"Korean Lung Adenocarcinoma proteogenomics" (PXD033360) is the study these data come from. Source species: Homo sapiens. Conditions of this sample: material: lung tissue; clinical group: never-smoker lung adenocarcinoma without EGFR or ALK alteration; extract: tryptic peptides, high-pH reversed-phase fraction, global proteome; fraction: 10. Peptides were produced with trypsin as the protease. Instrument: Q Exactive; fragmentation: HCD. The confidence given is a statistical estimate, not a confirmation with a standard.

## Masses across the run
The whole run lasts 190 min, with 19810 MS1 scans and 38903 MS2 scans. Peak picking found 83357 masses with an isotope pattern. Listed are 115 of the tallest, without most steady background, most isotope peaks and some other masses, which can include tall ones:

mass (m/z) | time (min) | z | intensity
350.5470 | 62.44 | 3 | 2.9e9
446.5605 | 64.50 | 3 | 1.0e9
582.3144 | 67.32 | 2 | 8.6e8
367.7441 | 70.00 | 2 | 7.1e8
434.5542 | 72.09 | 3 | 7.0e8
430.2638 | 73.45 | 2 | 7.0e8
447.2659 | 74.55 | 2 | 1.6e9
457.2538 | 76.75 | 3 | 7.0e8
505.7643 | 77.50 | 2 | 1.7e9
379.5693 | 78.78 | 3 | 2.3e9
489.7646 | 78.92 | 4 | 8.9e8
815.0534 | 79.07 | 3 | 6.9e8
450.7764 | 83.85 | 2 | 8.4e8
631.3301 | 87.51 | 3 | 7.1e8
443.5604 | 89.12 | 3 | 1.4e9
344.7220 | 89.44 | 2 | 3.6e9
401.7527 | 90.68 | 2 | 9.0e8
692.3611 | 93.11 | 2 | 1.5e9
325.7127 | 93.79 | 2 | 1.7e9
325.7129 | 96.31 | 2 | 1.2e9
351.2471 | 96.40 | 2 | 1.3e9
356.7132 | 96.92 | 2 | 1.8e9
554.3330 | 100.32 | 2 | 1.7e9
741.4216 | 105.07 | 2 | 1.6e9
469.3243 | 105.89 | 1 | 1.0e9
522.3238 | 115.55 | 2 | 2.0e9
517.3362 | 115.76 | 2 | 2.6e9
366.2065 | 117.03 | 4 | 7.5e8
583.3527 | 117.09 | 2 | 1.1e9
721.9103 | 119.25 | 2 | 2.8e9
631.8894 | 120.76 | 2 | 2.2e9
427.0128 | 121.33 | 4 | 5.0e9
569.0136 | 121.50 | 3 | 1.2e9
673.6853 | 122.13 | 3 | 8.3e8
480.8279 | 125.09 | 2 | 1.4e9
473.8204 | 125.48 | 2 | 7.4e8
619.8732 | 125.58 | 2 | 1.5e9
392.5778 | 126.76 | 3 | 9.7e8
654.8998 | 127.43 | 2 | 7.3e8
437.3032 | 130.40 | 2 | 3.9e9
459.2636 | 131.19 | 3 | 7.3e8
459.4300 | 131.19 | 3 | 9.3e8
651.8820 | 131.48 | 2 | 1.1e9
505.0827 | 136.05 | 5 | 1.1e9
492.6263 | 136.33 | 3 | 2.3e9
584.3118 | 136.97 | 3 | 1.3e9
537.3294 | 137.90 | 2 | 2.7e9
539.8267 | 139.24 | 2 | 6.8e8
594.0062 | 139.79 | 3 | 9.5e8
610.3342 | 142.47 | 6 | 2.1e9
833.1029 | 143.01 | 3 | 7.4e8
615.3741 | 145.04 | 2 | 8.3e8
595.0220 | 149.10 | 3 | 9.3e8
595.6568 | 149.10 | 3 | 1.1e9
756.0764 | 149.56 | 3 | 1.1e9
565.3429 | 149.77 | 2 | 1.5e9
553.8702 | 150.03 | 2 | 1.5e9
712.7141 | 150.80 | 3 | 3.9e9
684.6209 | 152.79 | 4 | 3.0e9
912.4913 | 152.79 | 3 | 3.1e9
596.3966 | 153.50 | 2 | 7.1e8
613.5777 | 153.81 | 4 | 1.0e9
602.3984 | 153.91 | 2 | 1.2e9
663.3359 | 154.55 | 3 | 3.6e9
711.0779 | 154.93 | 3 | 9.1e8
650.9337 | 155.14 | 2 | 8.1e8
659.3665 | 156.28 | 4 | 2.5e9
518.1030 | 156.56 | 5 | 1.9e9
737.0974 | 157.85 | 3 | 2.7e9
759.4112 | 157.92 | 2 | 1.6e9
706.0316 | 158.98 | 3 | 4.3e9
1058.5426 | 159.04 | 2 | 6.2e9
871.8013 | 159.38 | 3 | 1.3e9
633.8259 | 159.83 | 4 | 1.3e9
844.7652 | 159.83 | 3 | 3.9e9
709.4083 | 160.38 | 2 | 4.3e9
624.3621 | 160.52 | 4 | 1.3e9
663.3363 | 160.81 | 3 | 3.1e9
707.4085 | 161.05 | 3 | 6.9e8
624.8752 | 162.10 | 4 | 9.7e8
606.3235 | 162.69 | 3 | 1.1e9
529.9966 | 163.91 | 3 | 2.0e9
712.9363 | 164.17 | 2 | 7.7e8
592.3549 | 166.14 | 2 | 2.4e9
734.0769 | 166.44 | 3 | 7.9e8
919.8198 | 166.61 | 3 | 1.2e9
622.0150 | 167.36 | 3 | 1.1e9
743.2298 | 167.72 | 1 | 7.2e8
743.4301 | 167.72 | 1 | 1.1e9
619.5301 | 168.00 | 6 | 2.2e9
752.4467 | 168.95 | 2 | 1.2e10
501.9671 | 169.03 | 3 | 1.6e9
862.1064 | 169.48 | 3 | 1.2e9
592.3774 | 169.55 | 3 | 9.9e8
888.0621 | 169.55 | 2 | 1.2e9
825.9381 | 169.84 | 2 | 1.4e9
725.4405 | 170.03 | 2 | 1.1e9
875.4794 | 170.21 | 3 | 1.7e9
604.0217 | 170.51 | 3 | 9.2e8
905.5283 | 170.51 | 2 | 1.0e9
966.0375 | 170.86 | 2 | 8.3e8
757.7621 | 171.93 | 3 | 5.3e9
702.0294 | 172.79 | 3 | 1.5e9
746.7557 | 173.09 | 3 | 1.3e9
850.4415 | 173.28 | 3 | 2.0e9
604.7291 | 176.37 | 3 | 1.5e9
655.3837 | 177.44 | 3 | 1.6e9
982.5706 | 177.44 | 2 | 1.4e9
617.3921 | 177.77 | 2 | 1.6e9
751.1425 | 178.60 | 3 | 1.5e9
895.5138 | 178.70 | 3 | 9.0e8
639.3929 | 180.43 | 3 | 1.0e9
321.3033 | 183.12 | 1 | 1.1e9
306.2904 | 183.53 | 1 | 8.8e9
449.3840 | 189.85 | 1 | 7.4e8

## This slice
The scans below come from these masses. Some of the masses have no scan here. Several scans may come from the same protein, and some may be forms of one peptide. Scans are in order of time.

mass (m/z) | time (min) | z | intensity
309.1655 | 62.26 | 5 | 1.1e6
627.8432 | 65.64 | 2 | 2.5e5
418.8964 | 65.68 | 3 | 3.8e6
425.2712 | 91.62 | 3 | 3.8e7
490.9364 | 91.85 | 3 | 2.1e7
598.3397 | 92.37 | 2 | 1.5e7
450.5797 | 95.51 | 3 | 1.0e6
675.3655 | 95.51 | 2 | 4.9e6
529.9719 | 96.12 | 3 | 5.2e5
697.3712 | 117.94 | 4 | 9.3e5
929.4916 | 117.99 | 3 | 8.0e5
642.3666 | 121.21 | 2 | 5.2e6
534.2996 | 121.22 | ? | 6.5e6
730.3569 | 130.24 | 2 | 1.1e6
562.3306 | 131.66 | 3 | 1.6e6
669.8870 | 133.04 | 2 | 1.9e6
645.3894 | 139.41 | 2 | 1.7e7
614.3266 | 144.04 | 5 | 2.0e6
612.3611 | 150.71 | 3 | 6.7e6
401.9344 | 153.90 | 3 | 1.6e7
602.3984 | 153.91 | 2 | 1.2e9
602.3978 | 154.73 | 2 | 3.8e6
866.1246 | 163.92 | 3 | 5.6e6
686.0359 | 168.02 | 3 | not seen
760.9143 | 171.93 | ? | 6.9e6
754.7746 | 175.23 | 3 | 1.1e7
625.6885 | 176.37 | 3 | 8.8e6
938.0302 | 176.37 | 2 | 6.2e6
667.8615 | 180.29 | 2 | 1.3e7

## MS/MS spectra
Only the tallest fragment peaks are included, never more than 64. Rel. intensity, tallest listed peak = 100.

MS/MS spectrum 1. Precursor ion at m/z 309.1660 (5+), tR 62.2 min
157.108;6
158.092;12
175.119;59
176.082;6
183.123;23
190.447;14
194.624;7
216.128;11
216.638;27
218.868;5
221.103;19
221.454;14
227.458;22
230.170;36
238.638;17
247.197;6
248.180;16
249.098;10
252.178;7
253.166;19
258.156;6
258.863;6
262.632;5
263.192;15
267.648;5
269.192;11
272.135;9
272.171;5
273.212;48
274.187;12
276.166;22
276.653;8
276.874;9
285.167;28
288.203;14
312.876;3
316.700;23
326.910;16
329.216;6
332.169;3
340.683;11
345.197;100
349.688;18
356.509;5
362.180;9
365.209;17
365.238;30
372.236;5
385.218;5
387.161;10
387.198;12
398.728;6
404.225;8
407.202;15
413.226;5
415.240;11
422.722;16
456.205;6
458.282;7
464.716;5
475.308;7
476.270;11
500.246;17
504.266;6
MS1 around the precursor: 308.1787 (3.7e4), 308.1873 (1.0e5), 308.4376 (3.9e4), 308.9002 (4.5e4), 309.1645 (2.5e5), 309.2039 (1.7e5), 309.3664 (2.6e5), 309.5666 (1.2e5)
Peaks accounted for:
175.12 → y1
216.64 → y3²⁺
285.17 → y4²⁺
190.45 → y4³⁺
349.69 → y5²⁺
407.20 → y6²⁺
464.72 → y7²⁺
362.18 → y8³⁺
345.20 → b1
458.28 → b2
365.21 → b4²⁺
422.72 → b5²⁺
157.11 → y1-H2O
158.09 → y1-NH3
415.24 → y3-NH3
276.65 → y4-NH3²⁺
340.68 → y5-H2O²⁺
456.21 → y7-NH3²⁺
258.16 → int. TR
272.14 → int. RN[+0.9840]
385.22 → int. LRN[+0.9840]
387.16 → int. RN[+0.9840]D
500.25 → int. LRN[+0.9840]D
230.17 → cleaved tag
Proposed sequence: [+229.1629]-DLRN[+0.9840]DEHTRR [0.98]
Protein: Transforming protein RhoA (RHOA, P61586)

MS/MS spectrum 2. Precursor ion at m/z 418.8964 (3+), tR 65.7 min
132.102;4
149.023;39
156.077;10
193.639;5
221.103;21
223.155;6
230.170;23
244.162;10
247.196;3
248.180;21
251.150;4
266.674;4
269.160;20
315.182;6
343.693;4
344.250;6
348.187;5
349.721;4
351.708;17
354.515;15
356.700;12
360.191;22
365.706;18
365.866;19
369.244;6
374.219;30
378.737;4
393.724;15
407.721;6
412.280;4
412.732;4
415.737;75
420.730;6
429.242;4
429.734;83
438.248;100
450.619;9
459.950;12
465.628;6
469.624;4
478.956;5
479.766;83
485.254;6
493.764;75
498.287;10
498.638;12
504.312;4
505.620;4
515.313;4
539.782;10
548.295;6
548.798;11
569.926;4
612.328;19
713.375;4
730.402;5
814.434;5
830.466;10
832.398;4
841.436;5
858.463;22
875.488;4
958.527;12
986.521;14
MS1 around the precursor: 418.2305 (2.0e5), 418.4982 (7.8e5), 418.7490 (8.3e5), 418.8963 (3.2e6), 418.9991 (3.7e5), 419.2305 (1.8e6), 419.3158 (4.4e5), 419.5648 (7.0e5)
Peaks accounted for:
132.10 → y1
269.16 → y2
193.64 → b1²⁺
515.31 → b2
315.18 → b3²⁺
730.40 → b4
365.71 → b4²⁺
858.46 → b5
429.73 → b5²⁺
986.52 → b6
493.76 → b6²⁺
251.15 → y2-H2O
498.29 → b2-NH3
612.33 → b3-NH3
713.38 → b4-NH3
356.70 → b4-H2O²⁺
841.44 → b5-NH3
420.73 → b5-H2O²⁺
485.25 → b6-NH3²⁺
830.47 → a5
958.53 → a6
230.17 → cleaved tag
Proposed sequence: [+229.1629]-RENTQQHI [0.99]
Protein: Cathepsin G (CTSG, P08311)

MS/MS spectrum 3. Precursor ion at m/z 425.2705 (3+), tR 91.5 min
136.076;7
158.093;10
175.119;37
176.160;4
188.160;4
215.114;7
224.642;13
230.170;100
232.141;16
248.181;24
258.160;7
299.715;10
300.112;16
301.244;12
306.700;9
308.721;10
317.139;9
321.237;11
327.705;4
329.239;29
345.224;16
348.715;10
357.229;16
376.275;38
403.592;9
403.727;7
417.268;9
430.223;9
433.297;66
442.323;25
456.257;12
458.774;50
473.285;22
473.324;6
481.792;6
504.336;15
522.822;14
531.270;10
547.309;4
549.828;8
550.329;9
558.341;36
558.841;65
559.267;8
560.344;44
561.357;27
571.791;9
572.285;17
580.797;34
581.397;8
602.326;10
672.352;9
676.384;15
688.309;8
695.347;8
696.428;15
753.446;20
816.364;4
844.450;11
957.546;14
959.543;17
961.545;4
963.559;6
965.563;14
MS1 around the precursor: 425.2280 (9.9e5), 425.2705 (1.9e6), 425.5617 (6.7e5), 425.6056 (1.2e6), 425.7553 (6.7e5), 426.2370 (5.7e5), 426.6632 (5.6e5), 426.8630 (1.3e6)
Peaks accounted for:
376.28 → y1
433.30 → y2
504.34 → y3
561.36 → y4
676.38 → y5
473.29 → y7²⁺
329.24 → b1
442.32 → b2
299.72 → b3²⁺
357.23 → b4²⁺
581.40 → b3-NH3
696.43 → b4-NH3
348.72 → b4-NH3²⁺
753.45 → b5-NH3
301.24 → a1
230.17 → cleaved tag
Proposed sequence: [+229.1629]-VLRDGAGK[+229.1629] [0.99]
Protein: Growth factor receptor-bound protein 2 (GRB2, P62993)

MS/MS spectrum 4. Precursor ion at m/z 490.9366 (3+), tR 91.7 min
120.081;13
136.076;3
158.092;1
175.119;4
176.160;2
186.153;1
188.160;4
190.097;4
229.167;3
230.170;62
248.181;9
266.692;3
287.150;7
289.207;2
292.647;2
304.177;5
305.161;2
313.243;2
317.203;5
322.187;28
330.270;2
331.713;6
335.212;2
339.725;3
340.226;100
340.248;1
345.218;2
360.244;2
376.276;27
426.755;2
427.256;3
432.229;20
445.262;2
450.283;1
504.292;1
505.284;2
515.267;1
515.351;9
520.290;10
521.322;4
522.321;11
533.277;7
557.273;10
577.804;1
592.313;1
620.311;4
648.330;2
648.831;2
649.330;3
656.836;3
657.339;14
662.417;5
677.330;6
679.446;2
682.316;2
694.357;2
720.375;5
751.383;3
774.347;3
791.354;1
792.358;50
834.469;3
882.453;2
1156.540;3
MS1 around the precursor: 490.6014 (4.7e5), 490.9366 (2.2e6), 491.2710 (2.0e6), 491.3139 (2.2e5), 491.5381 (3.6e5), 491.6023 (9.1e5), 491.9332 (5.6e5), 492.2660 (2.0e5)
Peaks accounted for:
376.28 → y1
266.69 → y2²⁺
679.45 → y3
340.23 → y3²⁺
520.29 → y7²⁺
577.80 → y8²⁺
317.20 → b1
432.23 → b2
533.28 → b3
620.31 → b4
677.33 → b5
792.36 → b6
515.35 → y2-NH3
662.42 → y3-NH3
331.71 → y3-NH3²⁺
834.47 → y5-NH3
515.27 → b3-H2O
774.35 → b6-H2O
289.21 → a1
505.28 → a3
592.31 → a4
304.18 → int. FR
120.08 → imm(F)
230.17 → cleaved tag
Proposed sequence: [+229.1629]-SDTSGDFRK[+229.1629] [0.99]
Protein: Annexin A2 (ANXA2, P07355) (or a close relative)

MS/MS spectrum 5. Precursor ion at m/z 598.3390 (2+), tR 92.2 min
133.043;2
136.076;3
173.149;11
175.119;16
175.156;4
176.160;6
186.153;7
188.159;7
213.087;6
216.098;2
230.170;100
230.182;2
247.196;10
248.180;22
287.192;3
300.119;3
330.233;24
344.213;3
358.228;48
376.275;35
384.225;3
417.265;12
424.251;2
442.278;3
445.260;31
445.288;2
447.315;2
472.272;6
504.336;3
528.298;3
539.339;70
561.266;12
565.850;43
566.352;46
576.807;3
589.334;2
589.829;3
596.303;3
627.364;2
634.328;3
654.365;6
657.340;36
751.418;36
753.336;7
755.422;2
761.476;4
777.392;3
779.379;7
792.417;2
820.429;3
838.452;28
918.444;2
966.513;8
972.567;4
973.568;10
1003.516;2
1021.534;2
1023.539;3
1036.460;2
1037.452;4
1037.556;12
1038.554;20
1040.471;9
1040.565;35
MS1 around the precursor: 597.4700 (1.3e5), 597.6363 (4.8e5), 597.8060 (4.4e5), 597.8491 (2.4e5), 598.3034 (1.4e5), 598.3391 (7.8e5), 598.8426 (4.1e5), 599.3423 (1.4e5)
Peaks accounted for:
376.28 → y1
539.34 → y2
654.37 → y3
751.42 → y4
838.45 → y5
287.19 → b1
358.23 → b2
445.26 → b3
657.34 → b5
330.23 → a2
417.27 → a3
589.33 → p-H2O²⁺
589.83 → p-NH3²⁺
213.09 → int. PD
300.12 → int. SPD
136.08 → imm(Y)
230.17 → cleaved tag
Proposed sequence: [+229.1629]-GASPDYK[+229.1629] [0.99]
Protein: SH3 and multiple ankyrin repeat domains protein 3 (SHANK3, Q9BYB0) (or a close relative)

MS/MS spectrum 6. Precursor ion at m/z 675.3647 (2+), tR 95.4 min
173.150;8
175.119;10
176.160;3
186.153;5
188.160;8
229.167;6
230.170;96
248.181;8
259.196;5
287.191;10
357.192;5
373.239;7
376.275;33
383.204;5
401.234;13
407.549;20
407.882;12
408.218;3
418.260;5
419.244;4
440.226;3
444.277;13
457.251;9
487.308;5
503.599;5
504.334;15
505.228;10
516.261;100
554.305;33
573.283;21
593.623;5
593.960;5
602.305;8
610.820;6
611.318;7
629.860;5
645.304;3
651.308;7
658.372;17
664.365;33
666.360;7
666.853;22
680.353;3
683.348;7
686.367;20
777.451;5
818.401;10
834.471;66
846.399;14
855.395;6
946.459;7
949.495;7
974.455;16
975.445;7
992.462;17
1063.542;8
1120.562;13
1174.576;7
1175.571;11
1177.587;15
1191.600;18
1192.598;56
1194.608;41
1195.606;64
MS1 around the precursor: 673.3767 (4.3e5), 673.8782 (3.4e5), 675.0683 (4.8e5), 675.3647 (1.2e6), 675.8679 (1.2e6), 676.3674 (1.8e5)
Peaks accounted for:
376.28 → y1
504.33 → y2
664.37 → y3
777.45 → y4
834.47 → y5
949.50 → y6
1063.54 → y7
287.19 → b1
401.23 → b2
516.26 → b3
573.28 → b4
686.37 → b5
846.40 → b6
974.46 → b7
487.31 → y2-NH3
259.20 → a1
373.24 → a2
658.37 → a5
818.40 → a6
946.46 → a7
666.36 → p-H2O²⁺
666.85 → p-NH3²⁺
230.17 → cleaved tag
Proposed sequence: [+229.1629]-GNDGLC[+57.0215]QK[+229.1629] [0.99]
Protein: Tyrosine-protein kinase HCK (HCK, P08631)

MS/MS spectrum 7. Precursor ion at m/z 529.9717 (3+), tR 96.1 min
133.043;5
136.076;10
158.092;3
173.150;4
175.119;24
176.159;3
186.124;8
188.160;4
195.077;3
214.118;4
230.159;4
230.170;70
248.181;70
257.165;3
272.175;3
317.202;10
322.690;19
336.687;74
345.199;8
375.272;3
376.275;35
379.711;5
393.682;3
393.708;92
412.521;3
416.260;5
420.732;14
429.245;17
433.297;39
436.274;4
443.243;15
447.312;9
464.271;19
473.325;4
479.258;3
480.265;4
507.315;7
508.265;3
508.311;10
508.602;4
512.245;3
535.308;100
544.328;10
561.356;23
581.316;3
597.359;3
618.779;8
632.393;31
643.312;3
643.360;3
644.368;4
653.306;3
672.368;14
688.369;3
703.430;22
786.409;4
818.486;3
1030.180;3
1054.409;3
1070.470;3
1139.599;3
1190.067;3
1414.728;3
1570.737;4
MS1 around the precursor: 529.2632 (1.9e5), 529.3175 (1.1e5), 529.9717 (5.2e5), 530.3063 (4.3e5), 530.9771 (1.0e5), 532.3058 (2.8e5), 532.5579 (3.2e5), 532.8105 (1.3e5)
Peaks accounted for:
376.28 → y1
433.30 → y2
561.36 → y3
632.39 → y4
703.43 → y5
317.20 → b1
464.27 → b2
535.31 → b3
672.37 → b4
336.69 → b4²⁺
786.41 → b5
393.71 → b5²⁺
443.24 → b6²⁺
544.33 → y3-NH3
436.27 → a2
507.32 → a3
644.37 → a4
186.12 → int. NV-CO
214.12 → int. NV
230.17 → cleaved tag
Proposed sequence: [+229.1629]-SFAHNVAAQGK[+229.1629] [0.99]
Protein: Rab GDP dissociation inhibitor beta (GDI2, P50395)

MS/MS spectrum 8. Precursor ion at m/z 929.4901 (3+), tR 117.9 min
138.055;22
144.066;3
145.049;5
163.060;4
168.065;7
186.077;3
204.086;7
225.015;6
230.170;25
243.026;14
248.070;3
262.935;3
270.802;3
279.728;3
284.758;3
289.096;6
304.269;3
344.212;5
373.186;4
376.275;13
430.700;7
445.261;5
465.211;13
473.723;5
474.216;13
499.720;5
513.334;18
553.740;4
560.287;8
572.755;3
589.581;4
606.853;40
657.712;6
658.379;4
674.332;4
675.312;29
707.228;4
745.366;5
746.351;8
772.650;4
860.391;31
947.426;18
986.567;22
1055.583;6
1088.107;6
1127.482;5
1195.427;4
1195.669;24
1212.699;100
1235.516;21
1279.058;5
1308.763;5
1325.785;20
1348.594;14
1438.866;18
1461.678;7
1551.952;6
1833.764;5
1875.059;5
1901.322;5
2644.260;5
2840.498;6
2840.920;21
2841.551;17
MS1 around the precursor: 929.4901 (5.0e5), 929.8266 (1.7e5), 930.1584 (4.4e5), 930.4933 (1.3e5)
Peaks accounted for:
376.28 → y1
1212.70 → y8
606.85 → y8²⁺
1325.79 → y9
1438.87 → y10
1551.95 → y11
344.21 → b1
445.26 → b2
560.29 → b3
675.31 → b4
746.35 → b5
860.39 → b6
947.43 → b7
1235.52 → b9
1348.59 → b10
1461.68 → b11
1195.67 → y8-NH3
1308.76 → y9-NH3
248.07 → int. SC[+57.0215]
289.10 → int. C[+57.0215]Q
230.17 → cleaved tag
Proposed sequence: [+229.1629]-NTN[+0.9840]DANSC[+57.0215]QIIIPQNQVNRK[+229.1629] [0.95]
Protein: Rab GDP dissociation inhibitor beta (GDI2, P50395) (or a close relative)

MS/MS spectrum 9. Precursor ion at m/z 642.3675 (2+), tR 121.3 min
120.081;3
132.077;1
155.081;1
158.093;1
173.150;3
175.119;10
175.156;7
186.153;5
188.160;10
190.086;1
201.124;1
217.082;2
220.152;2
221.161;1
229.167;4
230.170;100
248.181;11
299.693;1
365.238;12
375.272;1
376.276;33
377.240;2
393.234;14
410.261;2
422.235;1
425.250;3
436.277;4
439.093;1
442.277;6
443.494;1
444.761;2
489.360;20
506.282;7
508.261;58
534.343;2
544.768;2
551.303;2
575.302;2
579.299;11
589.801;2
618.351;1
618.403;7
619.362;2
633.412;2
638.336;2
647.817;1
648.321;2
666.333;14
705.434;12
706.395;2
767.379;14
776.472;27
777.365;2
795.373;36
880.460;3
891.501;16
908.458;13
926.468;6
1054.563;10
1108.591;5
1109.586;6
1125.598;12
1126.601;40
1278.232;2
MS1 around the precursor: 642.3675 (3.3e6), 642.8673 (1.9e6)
Peaks accounted for:
376.28 → y1
489.36 → y2
618.40 → y3
705.43 → y4
776.47 → y5
891.50 → y6
393.23 → b1
508.26 → b2
579.30 → b3
666.33 → b4
795.37 → b5
908.46 → b6
648.32 → b4-H2O
777.37 → b5-H2O
365.24 → a1
551.30 → a3
638.34 → a4
767.38 → a5
880.46 → a6
217.08 → int. SE
230.17 → cleaved tag
Proposed sequence: [+229.1629]-YDASELK[+229.1629] [0.99]
Protein: Annexin A2 (ANXA2, P07355) (or a close relative)

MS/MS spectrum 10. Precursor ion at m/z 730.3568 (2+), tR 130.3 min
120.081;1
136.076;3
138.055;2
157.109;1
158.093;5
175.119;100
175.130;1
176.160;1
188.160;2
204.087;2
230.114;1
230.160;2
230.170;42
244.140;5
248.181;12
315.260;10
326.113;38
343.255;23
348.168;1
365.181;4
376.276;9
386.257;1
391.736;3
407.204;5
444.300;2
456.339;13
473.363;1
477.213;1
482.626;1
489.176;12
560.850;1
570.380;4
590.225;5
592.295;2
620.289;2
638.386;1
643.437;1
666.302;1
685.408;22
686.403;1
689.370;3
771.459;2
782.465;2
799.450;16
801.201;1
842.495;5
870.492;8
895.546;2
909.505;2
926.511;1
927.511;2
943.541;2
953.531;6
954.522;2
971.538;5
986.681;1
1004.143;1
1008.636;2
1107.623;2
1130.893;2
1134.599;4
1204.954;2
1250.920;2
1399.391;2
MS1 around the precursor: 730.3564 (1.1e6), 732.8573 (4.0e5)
Peaks accounted for:
175.12 → y1
326.11 → y2
489.18 → y3
590.23 → y4
343.26 → b1
456.34 → b2
570.38 → b3
685.41 → b4
799.45 → b5
870.49 → b6
971.54 → b7
1134.60 → b8
157.11 → y1-H2O
158.09 → y1-NH3
953.53 → b7-H2O
315.26 → a1
771.46 → a5
842.50 → a6
943.54 → a7
136.08 → imm(Y)
230.17 → cleaved tag
Proposed sequence: [+229.1629]-IINDNATYC[+47.9847]R [0.90]
Protein: Nucleolar protein 56 (NOP56, O00567)

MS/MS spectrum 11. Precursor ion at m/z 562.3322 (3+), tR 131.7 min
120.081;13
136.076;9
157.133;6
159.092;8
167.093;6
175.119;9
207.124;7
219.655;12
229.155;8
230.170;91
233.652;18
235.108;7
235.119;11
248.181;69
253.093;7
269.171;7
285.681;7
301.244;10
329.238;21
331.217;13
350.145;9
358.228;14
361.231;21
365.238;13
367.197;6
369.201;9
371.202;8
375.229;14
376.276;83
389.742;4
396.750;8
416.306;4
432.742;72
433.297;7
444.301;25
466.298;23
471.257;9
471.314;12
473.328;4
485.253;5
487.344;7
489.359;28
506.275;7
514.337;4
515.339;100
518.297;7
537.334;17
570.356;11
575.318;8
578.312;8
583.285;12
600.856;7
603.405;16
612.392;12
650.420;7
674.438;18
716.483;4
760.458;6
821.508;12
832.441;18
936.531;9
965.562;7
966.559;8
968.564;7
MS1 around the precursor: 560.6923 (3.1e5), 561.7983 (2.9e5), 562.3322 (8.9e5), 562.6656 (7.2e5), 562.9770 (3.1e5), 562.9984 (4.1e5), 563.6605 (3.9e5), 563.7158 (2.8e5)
Peaks accounted for:
376.28 → y1
489.36 → y2
603.41 → y3
674.44 → y4
821.51 → y5
936.53 → y6
331.22 → b1
444.30 → b2
515.34 → b3
612.39 → b4
375.23 → b5²⁺
432.74 → b6²⁺
506.28 → b7²⁺
416.31 → a2
487.34 → a3
207.12 → int. PH-CO
235.12 → int. PH
253.09 → int. HD
350.15 → int. PHD
120.08 → imm(F)
230.17 → cleaved tag
Proposed sequence: [+229.1629]-TLAPHDFANIK[+229.1629] [0.99]
Protein: Coatomer subunit beta (COPB1, P53618)

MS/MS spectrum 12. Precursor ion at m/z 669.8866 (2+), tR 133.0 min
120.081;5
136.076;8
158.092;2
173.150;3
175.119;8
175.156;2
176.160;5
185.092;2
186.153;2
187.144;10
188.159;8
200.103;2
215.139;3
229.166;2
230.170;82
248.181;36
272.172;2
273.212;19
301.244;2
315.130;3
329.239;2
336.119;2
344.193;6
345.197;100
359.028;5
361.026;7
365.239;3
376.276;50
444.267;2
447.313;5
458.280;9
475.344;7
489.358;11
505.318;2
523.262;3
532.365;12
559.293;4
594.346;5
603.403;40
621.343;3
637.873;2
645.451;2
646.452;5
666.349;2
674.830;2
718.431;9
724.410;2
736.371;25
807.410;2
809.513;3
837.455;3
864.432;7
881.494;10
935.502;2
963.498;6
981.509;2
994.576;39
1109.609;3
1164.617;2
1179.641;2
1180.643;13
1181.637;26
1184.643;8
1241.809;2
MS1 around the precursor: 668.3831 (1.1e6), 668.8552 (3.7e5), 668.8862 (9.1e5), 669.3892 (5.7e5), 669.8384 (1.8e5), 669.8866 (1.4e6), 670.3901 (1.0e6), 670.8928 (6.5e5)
Peaks accounted for:
376.28 → y1
475.34 → y2
532.37 → y3
603.40 → y4
718.43 → y5
881.49 → y6
994.58 → y7
345.20 → b1
458.28 → b2
621.34 → b3
736.37 → b4
807.41 → b5
864.43 → b6
963.50 → b7
935.50 → a7
136.08 → imm(Y)
230.17 → cleaved tag
Proposed sequence: [+229.1629]-DLYDAGVK[+229.1629] [0.99]
Protein: Annexin A2 (ANXA2, P07355) (or a close relative)

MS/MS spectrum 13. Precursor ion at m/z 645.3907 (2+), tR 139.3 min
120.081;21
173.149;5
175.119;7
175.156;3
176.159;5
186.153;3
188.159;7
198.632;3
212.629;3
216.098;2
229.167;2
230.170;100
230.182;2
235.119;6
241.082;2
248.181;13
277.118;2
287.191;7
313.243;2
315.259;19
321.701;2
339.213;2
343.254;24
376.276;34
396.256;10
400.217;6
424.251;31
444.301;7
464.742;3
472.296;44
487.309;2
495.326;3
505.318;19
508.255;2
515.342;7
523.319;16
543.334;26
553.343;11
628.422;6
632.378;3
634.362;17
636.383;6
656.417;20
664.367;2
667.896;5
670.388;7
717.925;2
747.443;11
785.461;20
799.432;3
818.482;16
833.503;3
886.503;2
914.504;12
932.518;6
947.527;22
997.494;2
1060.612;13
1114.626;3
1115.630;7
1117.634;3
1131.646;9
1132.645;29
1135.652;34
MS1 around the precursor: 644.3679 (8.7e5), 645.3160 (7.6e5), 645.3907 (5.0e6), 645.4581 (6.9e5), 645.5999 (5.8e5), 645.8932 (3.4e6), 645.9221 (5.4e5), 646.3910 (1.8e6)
Peaks accounted for:
376.28 → y1
505.32 → y2
634.36 → y3
747.44 → y4
818.48 → y5
947.53 → y6
343.25 → b1
472.30 → b2
543.33 → b3
656.42 → b4
785.46 → b5
914.50 → b6
487.31 → y2-H2O
315.26 → a1
444.30 → a2
515.34 → a3
628.42 → a4
886.50 → a6
636.38 → p-H2O²⁺
230.17 → cleaved tag
Proposed sequence: [+229.1629]-LEALEEK[+229.1629] [0.85]; [+229.1629]-LEAIEEK[+229.1629] [0.10]
Protein: Histidine--tRNA ligase, cytoplasmic (HARS1, P12081) (or a close relative)

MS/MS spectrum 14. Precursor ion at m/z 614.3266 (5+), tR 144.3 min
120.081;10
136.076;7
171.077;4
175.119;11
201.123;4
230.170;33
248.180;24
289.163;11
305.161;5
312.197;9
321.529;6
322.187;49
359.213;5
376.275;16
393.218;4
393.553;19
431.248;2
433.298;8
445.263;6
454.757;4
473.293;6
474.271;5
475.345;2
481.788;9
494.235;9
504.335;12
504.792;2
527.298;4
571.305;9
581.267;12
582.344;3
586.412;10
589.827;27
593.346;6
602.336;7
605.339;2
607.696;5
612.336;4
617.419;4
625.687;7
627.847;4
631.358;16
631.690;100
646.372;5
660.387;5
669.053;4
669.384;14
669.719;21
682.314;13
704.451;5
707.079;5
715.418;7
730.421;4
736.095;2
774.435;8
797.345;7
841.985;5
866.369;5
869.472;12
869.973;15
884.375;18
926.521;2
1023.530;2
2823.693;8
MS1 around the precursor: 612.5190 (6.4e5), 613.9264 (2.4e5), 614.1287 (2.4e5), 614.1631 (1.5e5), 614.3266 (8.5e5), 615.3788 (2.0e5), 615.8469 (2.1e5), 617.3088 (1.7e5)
Peaks accounted for:
175.12 → y1
322.19 → y2
494.24 → y4
581.27 → y5
682.31 → y6
797.35 → y7
884.38 → y8
359.21 → b1
305.16 → y2-NH3
866.37 → y8-H2O
602.34 → int. EK[+229.1629]D
715.42 → int. DLEK[+229.1629]
120.08 → imm(F)
136.08 → imm(Y)
230.17 → cleaved tag
Proposed sequence: [+229.1629]-EM[+15.9949]YK[+229.1629]TDLEK[+229.1629]DIISDTSGDFR as its M+1 isotope [0.90]
Protein: Annexin A2 (ANXA2, P07355) (or a close relative)

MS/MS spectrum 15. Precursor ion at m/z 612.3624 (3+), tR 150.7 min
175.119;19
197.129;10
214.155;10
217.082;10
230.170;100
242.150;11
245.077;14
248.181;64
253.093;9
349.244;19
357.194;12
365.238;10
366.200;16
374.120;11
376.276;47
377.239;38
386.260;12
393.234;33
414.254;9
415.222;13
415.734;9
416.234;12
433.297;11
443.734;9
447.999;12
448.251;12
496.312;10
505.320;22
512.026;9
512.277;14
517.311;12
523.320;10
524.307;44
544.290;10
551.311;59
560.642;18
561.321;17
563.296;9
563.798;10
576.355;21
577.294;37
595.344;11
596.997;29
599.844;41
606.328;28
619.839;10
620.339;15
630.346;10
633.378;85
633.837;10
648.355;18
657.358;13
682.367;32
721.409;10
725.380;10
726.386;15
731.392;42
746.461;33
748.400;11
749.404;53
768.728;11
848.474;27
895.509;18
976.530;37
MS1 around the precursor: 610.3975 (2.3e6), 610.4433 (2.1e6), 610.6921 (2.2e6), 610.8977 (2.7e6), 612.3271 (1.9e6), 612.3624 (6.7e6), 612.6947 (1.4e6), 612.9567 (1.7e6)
Peaks accounted for:
376.28 → y1
505.32 → y2
576.36 → y3
633.38 → y4
746.46 → y5
393.23 → b1
561.32 → b3
648.36 → b4
749.40 → b5
848.47 → b6
976.53 → b7
630.35 → b4-H2O
731.39 → b5-H2O
365.24 → a1
721.41 → a5
242.15 → int. LGA
230.17 → cleaved tag
Proposed sequence: [+229.1629]-YPASTVQILGAEK[+229.1629] [0.99]
Protein: Nucleolar protein 56 (NOP56, O00567)

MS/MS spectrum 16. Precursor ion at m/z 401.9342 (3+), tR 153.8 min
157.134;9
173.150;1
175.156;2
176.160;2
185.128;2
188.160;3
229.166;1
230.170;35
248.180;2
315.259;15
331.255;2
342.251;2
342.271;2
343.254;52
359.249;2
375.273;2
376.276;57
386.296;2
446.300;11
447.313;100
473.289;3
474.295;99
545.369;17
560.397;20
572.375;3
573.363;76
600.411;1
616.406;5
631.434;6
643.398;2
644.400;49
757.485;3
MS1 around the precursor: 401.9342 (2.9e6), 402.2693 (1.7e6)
Peaks accounted for:
376.28 → y1
447.31 → y2
560.40 → y3
631.43 → y4
343.25 → b1
474.30 → b2
573.36 → b3
644.40 → b4
757.49 → b5
359.25 → y1-NH3
315.26 → a1
446.30 → a2
545.37 → a3
616.41 → a4
157.13 → int. AL-CO
185.13 → int. AL
230.17 → cleaved tag
Proposed sequence: [+229.1629]-LMVALAK[+229.1629] [0.99]
Protein: Annexin A2 (ANXA2, P07355) (or a close relative)

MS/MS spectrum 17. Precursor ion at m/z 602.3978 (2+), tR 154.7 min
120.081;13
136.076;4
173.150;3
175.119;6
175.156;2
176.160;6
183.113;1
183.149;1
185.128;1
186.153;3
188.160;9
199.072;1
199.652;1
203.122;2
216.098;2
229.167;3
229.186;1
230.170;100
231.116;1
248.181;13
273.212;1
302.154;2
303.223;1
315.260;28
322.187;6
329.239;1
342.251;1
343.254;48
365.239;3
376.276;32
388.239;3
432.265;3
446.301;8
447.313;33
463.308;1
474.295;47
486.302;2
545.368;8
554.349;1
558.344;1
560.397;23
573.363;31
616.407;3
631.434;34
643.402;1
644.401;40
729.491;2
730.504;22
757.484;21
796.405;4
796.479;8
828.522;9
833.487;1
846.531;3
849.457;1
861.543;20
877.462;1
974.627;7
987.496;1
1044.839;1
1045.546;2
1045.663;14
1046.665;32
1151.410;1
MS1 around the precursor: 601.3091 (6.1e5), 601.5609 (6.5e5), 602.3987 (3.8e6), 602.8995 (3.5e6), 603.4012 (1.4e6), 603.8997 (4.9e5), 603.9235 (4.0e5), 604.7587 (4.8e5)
Same neutral mass as scan 16, in a different charge state. Shared peaks include scan 16's b2, b3, b4, b5, y1, y2, y3 and y4.
Peaks accounted for:
376.28 → y1
447.31 → y2
560.40 → y3
631.43 → y4
730.50 → y5
861.54 → y6
343.25 → b1
474.30 → b2
573.36 → b3
644.40 → b4
757.48 → b5
828.52 → b6
315.26 → a1
446.30 → a2
545.37 → a3
616.41 → a4
729.49 → a5
185.13 → int. AL
203.12 → int. MV-CO
231.12 → int. MV
302.15 → int. MVA
230.17 → cleaved tag
Proposed sequence: [+229.1629]-LMVALAK[+229.1629] [0.99]
Protein: Annexin A2 (ANXA2, P07355) (or a close relative)

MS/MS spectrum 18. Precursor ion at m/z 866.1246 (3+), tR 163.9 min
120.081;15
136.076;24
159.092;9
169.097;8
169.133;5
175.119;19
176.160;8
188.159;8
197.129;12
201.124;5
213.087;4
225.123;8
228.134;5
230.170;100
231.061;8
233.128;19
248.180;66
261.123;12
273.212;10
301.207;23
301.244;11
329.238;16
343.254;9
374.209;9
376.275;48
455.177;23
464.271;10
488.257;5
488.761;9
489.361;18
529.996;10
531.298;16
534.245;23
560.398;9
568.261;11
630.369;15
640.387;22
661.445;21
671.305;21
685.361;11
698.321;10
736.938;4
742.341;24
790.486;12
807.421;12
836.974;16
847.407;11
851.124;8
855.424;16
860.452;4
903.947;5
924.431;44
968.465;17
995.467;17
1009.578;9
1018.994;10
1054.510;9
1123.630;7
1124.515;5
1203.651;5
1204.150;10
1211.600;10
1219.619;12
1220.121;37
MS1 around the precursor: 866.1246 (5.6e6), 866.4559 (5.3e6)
Peaks accounted for:
376.28 → y1
489.36 → y2
560.40 → y3
661.45 → y4
790.49 → y5
736.94 → y11²⁺
836.97 → y13²⁺
301.21 → b1
464.27 → b2
924.43 → b6
995.47 → b7
1124.52 → b8
698.32 → b10²⁺
847.41 → b13²⁺
903.95 → b14²⁺
968.47 → b15²⁺
1018.99 → b16²⁺
1054.51 → b17²⁺
273.21 → a1
860.45 → p-NH3³⁺
120.08 → imm(F)
136.08 → imm(Y)
230.17 → cleaved tag
Proposed sequence: [+229.1629]-AYTN[-17.0265]FDAERDALNIETAIK[+229.1629] [0.70]
Protein: Annexin A2 (ANXA2, P07355) (or a close relative), if the peptide is right

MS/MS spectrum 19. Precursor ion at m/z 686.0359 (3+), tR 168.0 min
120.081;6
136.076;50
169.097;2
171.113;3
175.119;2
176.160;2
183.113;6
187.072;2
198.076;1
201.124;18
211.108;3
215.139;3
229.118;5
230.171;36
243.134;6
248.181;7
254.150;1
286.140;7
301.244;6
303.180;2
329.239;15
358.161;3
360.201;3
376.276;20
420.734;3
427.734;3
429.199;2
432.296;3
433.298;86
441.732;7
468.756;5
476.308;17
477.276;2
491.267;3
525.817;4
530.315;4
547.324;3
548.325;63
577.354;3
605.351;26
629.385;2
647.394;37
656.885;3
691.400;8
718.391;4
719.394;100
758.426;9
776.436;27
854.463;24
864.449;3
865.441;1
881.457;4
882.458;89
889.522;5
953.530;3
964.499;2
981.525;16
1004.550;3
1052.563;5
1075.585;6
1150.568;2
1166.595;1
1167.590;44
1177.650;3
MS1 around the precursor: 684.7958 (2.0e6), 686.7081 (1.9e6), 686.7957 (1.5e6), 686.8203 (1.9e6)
Peaks accounted for:
376.28 → y1
433.30 → y2
548.33 → y3
647.39 → y4
776.44 → y5
889.52 → y6
1004.55 → y7
1075.59 → y8
329.24 → b1
476.31 → b2
605.35 → b3
719.39 → b4
882.46 → b5
981.53 → b6
1052.56 → b7
1167.59 → b8
530.32 → y3-H2O
629.39 → y4-H2O
758.43 → y5-H2O
964.50 → b6-NH3
1150.57 → b8-NH3
301.24 → a1
577.35 → a3
691.40 → a4
854.46 → a5
953.53 → a6
171.11 → int. VA
187.07 → int. AD
201.12 → int. DI-CO
215.14 → int. IE-CO
229.12 → int. DI
243.13 → int. IE
286.14 → int. VAD
358.16 → int. DIE
429.20 → int. ADIE
120.08 → imm(F)
136.08 → imm(Y)
230.17 → cleaved tag
Proposed sequence: [+229.1629]-VFENYVADIEVDGK[+229.1629] [0.99]
Protein: Transforming protein RhoA (RHOA, P61586) (or a close relative)

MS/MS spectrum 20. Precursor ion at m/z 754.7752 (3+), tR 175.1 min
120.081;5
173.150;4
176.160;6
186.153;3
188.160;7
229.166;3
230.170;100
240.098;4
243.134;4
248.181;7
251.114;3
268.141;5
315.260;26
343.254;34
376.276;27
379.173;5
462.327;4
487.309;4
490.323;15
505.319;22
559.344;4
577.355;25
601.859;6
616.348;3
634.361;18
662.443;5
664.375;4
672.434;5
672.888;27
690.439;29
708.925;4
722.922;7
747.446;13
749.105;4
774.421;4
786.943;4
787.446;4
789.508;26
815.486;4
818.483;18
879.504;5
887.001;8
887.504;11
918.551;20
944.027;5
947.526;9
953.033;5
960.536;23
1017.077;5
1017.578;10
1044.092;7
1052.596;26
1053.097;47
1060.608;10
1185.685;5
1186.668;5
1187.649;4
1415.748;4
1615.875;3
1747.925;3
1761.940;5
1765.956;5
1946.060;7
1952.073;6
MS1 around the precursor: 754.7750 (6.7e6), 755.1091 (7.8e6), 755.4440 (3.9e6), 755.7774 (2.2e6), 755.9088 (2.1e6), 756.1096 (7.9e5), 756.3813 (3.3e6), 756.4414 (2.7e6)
Compared with scan 13, the neutral mass is about 972.54 Da heavier. The peaks in common include that scan's b1, y1, y2, y3, y4, y5 and y6.
Peaks accounted for:
376.28 → y1
505.32 → y2
634.36 → y3
747.45 → y4
818.48 → y5
947.53 → y6
1060.61 → y7
672.89 → y9²⁺
786.94 → y11²⁺
887.00 → y13²⁺
960.54 → y14²⁺
343.25 → b1
490.32 → b2
577.36 → b3
690.44 → b4
789.51 → b5
918.55 → b6
601.86 → b8²⁺
722.92 → b10²⁺
879.50 → b13²⁺
944.03 → b14²⁺
487.31 → y2-H2O
616.35 → y3-H2O
664.38 → y9-NH3²⁺
559.34 → b3-H2O
672.43 → b4-H2O
1185.69 → b8-NH3
315.26 → a1
462.33 → a2
662.44 → a4
749.11 → p-NH3³⁺
243.13 → int. LE
120.08 → imm(F)
230.17 → cleaved tag
787.45 → y11²⁺ M+1
887.50 → y13²⁺ M+1
Proposed sequence: [+229.1629]-IFSIVEQRLEALEEK[+229.1629] [0.99]
Protein: Histidine--tRNA ligase, cytoplasmic (HARS1, P12081)

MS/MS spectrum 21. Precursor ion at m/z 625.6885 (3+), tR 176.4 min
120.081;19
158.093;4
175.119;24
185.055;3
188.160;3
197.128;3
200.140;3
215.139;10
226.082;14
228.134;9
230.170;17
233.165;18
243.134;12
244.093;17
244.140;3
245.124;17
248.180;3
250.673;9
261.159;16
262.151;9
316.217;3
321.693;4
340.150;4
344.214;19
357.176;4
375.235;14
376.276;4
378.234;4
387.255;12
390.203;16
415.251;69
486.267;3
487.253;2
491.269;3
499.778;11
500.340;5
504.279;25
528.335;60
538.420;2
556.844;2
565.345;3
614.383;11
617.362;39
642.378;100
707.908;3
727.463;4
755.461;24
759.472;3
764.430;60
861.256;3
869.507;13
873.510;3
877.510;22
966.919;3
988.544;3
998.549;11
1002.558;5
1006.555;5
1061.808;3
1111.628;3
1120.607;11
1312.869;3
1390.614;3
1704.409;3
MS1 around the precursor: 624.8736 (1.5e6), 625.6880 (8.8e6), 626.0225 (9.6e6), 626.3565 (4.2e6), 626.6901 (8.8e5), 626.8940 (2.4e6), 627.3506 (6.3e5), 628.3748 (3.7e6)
Peaks accounted for:
175.12 → y1
262.15 → y2
375.24 → y3
504.28 → y4
617.36 → y5
764.43 → y6
877.51 → y7
1006.56 → y8
1120.61 → y9
344.21 → b1
415.25 → b2
528.34 → b3
642.38 → b4
755.46 → b5
869.51 → b6
998.55 → b7
1111.63 → b8
158.09 → y1-NH3
244.14 → y2-H2O
245.12 → y2-NH3
486.27 → y4-H2O
487.25 → y4-NH3
988.54 → y8-H2O
316.22 → a1
387.26 → a2
500.34 → a3
614.38 → a4
727.46 → a5
200.14 → int. IN-CO
215.14 → int. EL-CO
226.08 → int. NE-H2O
228.13 → int. IN
233.17 → int. LF-CO
243.13 → int. EL
244.09 → int. NE
261.16 → int. LF
357.18 → int. INE
390.20 → int. ELF
120.08 → imm(F)
230.17 → cleaved tag
Proposed sequence: [+229.1629]-NAININELFIEISR [0.99]
Protein: Ras-related protein Rab-22A (RAB22A, Q9UL26)

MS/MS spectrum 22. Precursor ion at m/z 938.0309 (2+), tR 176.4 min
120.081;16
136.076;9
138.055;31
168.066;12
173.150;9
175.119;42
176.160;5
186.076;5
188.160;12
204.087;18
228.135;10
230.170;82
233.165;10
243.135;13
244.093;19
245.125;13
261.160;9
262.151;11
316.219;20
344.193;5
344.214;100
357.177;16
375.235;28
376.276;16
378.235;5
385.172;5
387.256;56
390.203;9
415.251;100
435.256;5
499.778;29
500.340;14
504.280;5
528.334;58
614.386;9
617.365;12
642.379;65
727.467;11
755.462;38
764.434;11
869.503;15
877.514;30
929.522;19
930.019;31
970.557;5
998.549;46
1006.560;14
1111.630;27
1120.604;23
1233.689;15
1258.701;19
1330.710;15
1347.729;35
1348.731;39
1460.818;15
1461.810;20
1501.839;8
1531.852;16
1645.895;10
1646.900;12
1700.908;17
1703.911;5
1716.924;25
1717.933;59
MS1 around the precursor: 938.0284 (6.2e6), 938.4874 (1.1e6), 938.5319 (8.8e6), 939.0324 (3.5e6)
Same neutral mass as scan 21, in a different charge state and at about the same time. Recurring here: that scan's y2, y3, y4, y5, y6, y7, y8 and y9.
Peaks accounted for:
175.12 → y1
262.15 → y2
375.24 → y3
504.28 → y4
617.37 → y5
764.43 → y6
877.51 → y7
1006.56 → y8
1120.60 → y9
1233.69 → y10
1347.73 → y11
1460.82 → y12
1531.85 → y13
344.21 → b1
415.25 → b2
528.33 → b3
642.38 → b4
755.46 → b5
869.50 → b6
998.55 → b7
1111.63 → b8
1258.70 → b9
245.13 → y2-NH3
1330.71 → y11-NH3
316.22 → a1
387.26 → a2
500.34 → a3
614.39 → a4
727.47 → a5
970.56 → a7
929.52 → p-NH3²⁺
228.14 → int. IN
233.17 → int. LF-CO
243.14 → int. EL
244.09 → int. NE
261.16 → int. LF
357.18 → int. INE
390.20 → int. ELF
120.08 → imm(F)
230.17 → cleaved tag
930.02 → p-NH3²⁺ M+1
1348.73 → y11 M+1
1461.81 → y12 M+1
Proposed sequence: [+229.1629]-NAININELFIEISR [0.99]
Protein: Ras-related protein Rab-22A (RAB22A, Q9UL26)

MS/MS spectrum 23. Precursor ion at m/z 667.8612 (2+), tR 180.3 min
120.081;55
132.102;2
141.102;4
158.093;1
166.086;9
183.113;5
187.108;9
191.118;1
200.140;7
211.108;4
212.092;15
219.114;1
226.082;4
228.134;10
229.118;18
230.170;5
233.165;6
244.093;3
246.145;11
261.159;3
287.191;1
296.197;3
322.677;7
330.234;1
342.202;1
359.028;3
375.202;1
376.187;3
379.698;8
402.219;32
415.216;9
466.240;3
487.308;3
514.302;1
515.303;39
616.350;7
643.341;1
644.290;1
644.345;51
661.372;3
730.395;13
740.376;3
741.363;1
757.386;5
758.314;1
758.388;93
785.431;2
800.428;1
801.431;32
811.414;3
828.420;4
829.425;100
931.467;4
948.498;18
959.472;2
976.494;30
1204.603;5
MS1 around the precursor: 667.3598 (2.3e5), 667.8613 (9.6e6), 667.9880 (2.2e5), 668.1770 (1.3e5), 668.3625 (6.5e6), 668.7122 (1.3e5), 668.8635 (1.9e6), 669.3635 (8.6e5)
Peaks accounted for:
132.10 → y1
246.15 → y2
287.19 → b1
402.22 → b2
515.30 → b3
644.35 → b4
758.39 → b5
829.43 → b6
976.49 → b7
228.13 → y2-H2O
229.12 → y2-NH3
342.20 → y3-NH3
740.38 → b5-H2O
741.36 → b5-NH3
811.41 → b6-H2O
959.47 → b7-NH3
487.31 → a3
616.35 → a4
730.40 → a5
801.43 → a6
948.50 → a7
191.12 → int. AF-CO
219.11 → int. AF
226.08 → int. EN-H2O
233.17 → int. FL-CO
244.09 → int. EN
261.16 → int. FL
375.20 → int. FLN
120.08 → imm(F)
230.17 → cleaved tag
Proposed sequence: [+229.1629]-GDLENAFLNL [0.99]
Protein: Annexin A2 (ANXA2, P07355) (or a close relative)

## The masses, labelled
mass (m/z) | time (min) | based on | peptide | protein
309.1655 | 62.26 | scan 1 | [+229.1629]-DLRN[+0.9840]DEHTRR | RHOA
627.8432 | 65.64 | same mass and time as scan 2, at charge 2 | [+229.1629]-RENTQQHI | CTSG
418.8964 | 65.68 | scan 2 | [+229.1629]-RENTQQHI | CTSG
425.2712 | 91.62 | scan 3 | [+229.1629]-VLRDGAGK[+229.1629] | GRB2
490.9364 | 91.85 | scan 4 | [+229.1629]-SDTSGDFRK[+229.1629] | ANXA2 (or a close relative)
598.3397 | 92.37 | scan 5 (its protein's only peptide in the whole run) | [+229.1629]-GASPDYK[+229.1629] | SHANK3 (or a close relative) (rests on one peptide)
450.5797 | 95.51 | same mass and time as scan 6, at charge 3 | [+229.1629]-GNDGLC[+57.0215]QK[+229.1629] | HCK
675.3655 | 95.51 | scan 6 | [+229.1629]-GNDGLC[+57.0215]QK[+229.1629] | HCK
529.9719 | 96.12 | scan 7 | [+229.1629]-SFAHNVAAQGK[+229.1629] | GDI2
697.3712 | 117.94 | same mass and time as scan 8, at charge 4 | [+229.1629]-NTN[+0.9840]DANSC[+57.0215]QIIIPQNQVNRK[+229.1629] | GDI2 (or a close relative)
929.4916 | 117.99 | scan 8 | [+229.1629]-NTN[+0.9840]DANSC[+57.0215]QIIIPQNQVNRK[+229.1629] | GDI2 (or a close relative)
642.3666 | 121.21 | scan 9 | [+229.1629]-YDASELK[+229.1629] | ANXA2 (or a close relative)
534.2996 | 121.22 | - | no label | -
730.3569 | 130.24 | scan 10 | [+229.1629]-IINDNATYC[+47.9847]R | NOP56
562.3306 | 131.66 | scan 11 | [+229.1629]-TLAPHDFANIK[+229.1629] | COPB1
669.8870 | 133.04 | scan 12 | [+229.1629]-DLYDAGVK[+229.1629] | ANXA2 (or a close relative)
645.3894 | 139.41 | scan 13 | [+229.1629]-LEALEEK[+229.1629] | HARS1 (or a close relative)
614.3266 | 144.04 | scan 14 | [+229.1629]-EM[+15.9949]YK[+229.1629]TDLEK[+229.1629]DIISDTSGDFR as its M+1 isotope | ANXA2 (or a close relative)
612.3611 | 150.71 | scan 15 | [+229.1629]-YPASTVQILGAEK[+229.1629] | NOP56
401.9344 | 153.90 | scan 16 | [+229.1629]-LMVALAK[+229.1629] | ANXA2 (or a close relative)
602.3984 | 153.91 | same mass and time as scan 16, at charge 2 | [+229.1629]-LMVALAK[+229.1629] | ANXA2 (or a close relative)
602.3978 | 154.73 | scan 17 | [+229.1629]-LMVALAK[+229.1629] | ANXA2 (or a close relative)
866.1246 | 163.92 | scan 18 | [+229.1629]-AYTN[-17.0265]FDAERDALNIETAIK[+229.1629] (uncertain) | ANXA2 (or a close relative), if the peptide is right
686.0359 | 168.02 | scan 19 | [+229.1629]-VFENYVADIEVDGK[+229.1629] | RHOA (or a close relative)
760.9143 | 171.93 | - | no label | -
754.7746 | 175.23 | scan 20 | [+229.1629]-IFSIVEQRLEALEEK[+229.1629] | HARS1
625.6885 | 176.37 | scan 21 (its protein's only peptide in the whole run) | [+229.1629]-NAININELFIEISR | RAB22A (rests on one peptide)
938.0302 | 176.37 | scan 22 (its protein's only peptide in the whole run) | [+229.1629]-NAININELFIEISR | RAB22A (rests on one peptide)
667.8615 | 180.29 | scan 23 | [+229.1629]-GDLENAFLNL | ANXA2 (or a close relative)

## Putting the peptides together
- Scans 1 and 19: 2 peptides of Transforming protein RhoA (RHOA, P61586). These scans cover residues 38-51 and 120-129 of its 193 residues. 1 of the peptides could also come from a close relative.
- Scans 4, 9, 12, 14, 16, 17 and 23: 6 peptides of Annexin A2 (ANXA2, P07355). These scans cover residues 109-115, 149-176, 197-204 and 250-259 of its 339 residues. Each could also come from a close relative. Scan 18 may belong here too.
- Scans 7 and 8: 2 peptides of Rab GDP dissociation inhibitor beta (GDI2, P50395). These scans cover residues 310-329 and 338-348 of its 445 residues. 1 of the peptides could also come from a close relative.
- Scans 10 and 15: 2 peptides of Nucleolar protein 56 (NOP56, O00567). These scans cover residues 203-212 and 321-333 of its 594 residues.
- Scans 13 and 20: 2 peptides of Histidine--tRNA ligase, cytoplasmic (HARS1, P12081). These scans cover residues 389-403 of its 509 residues. 1 of the peptides could also come from a close relative.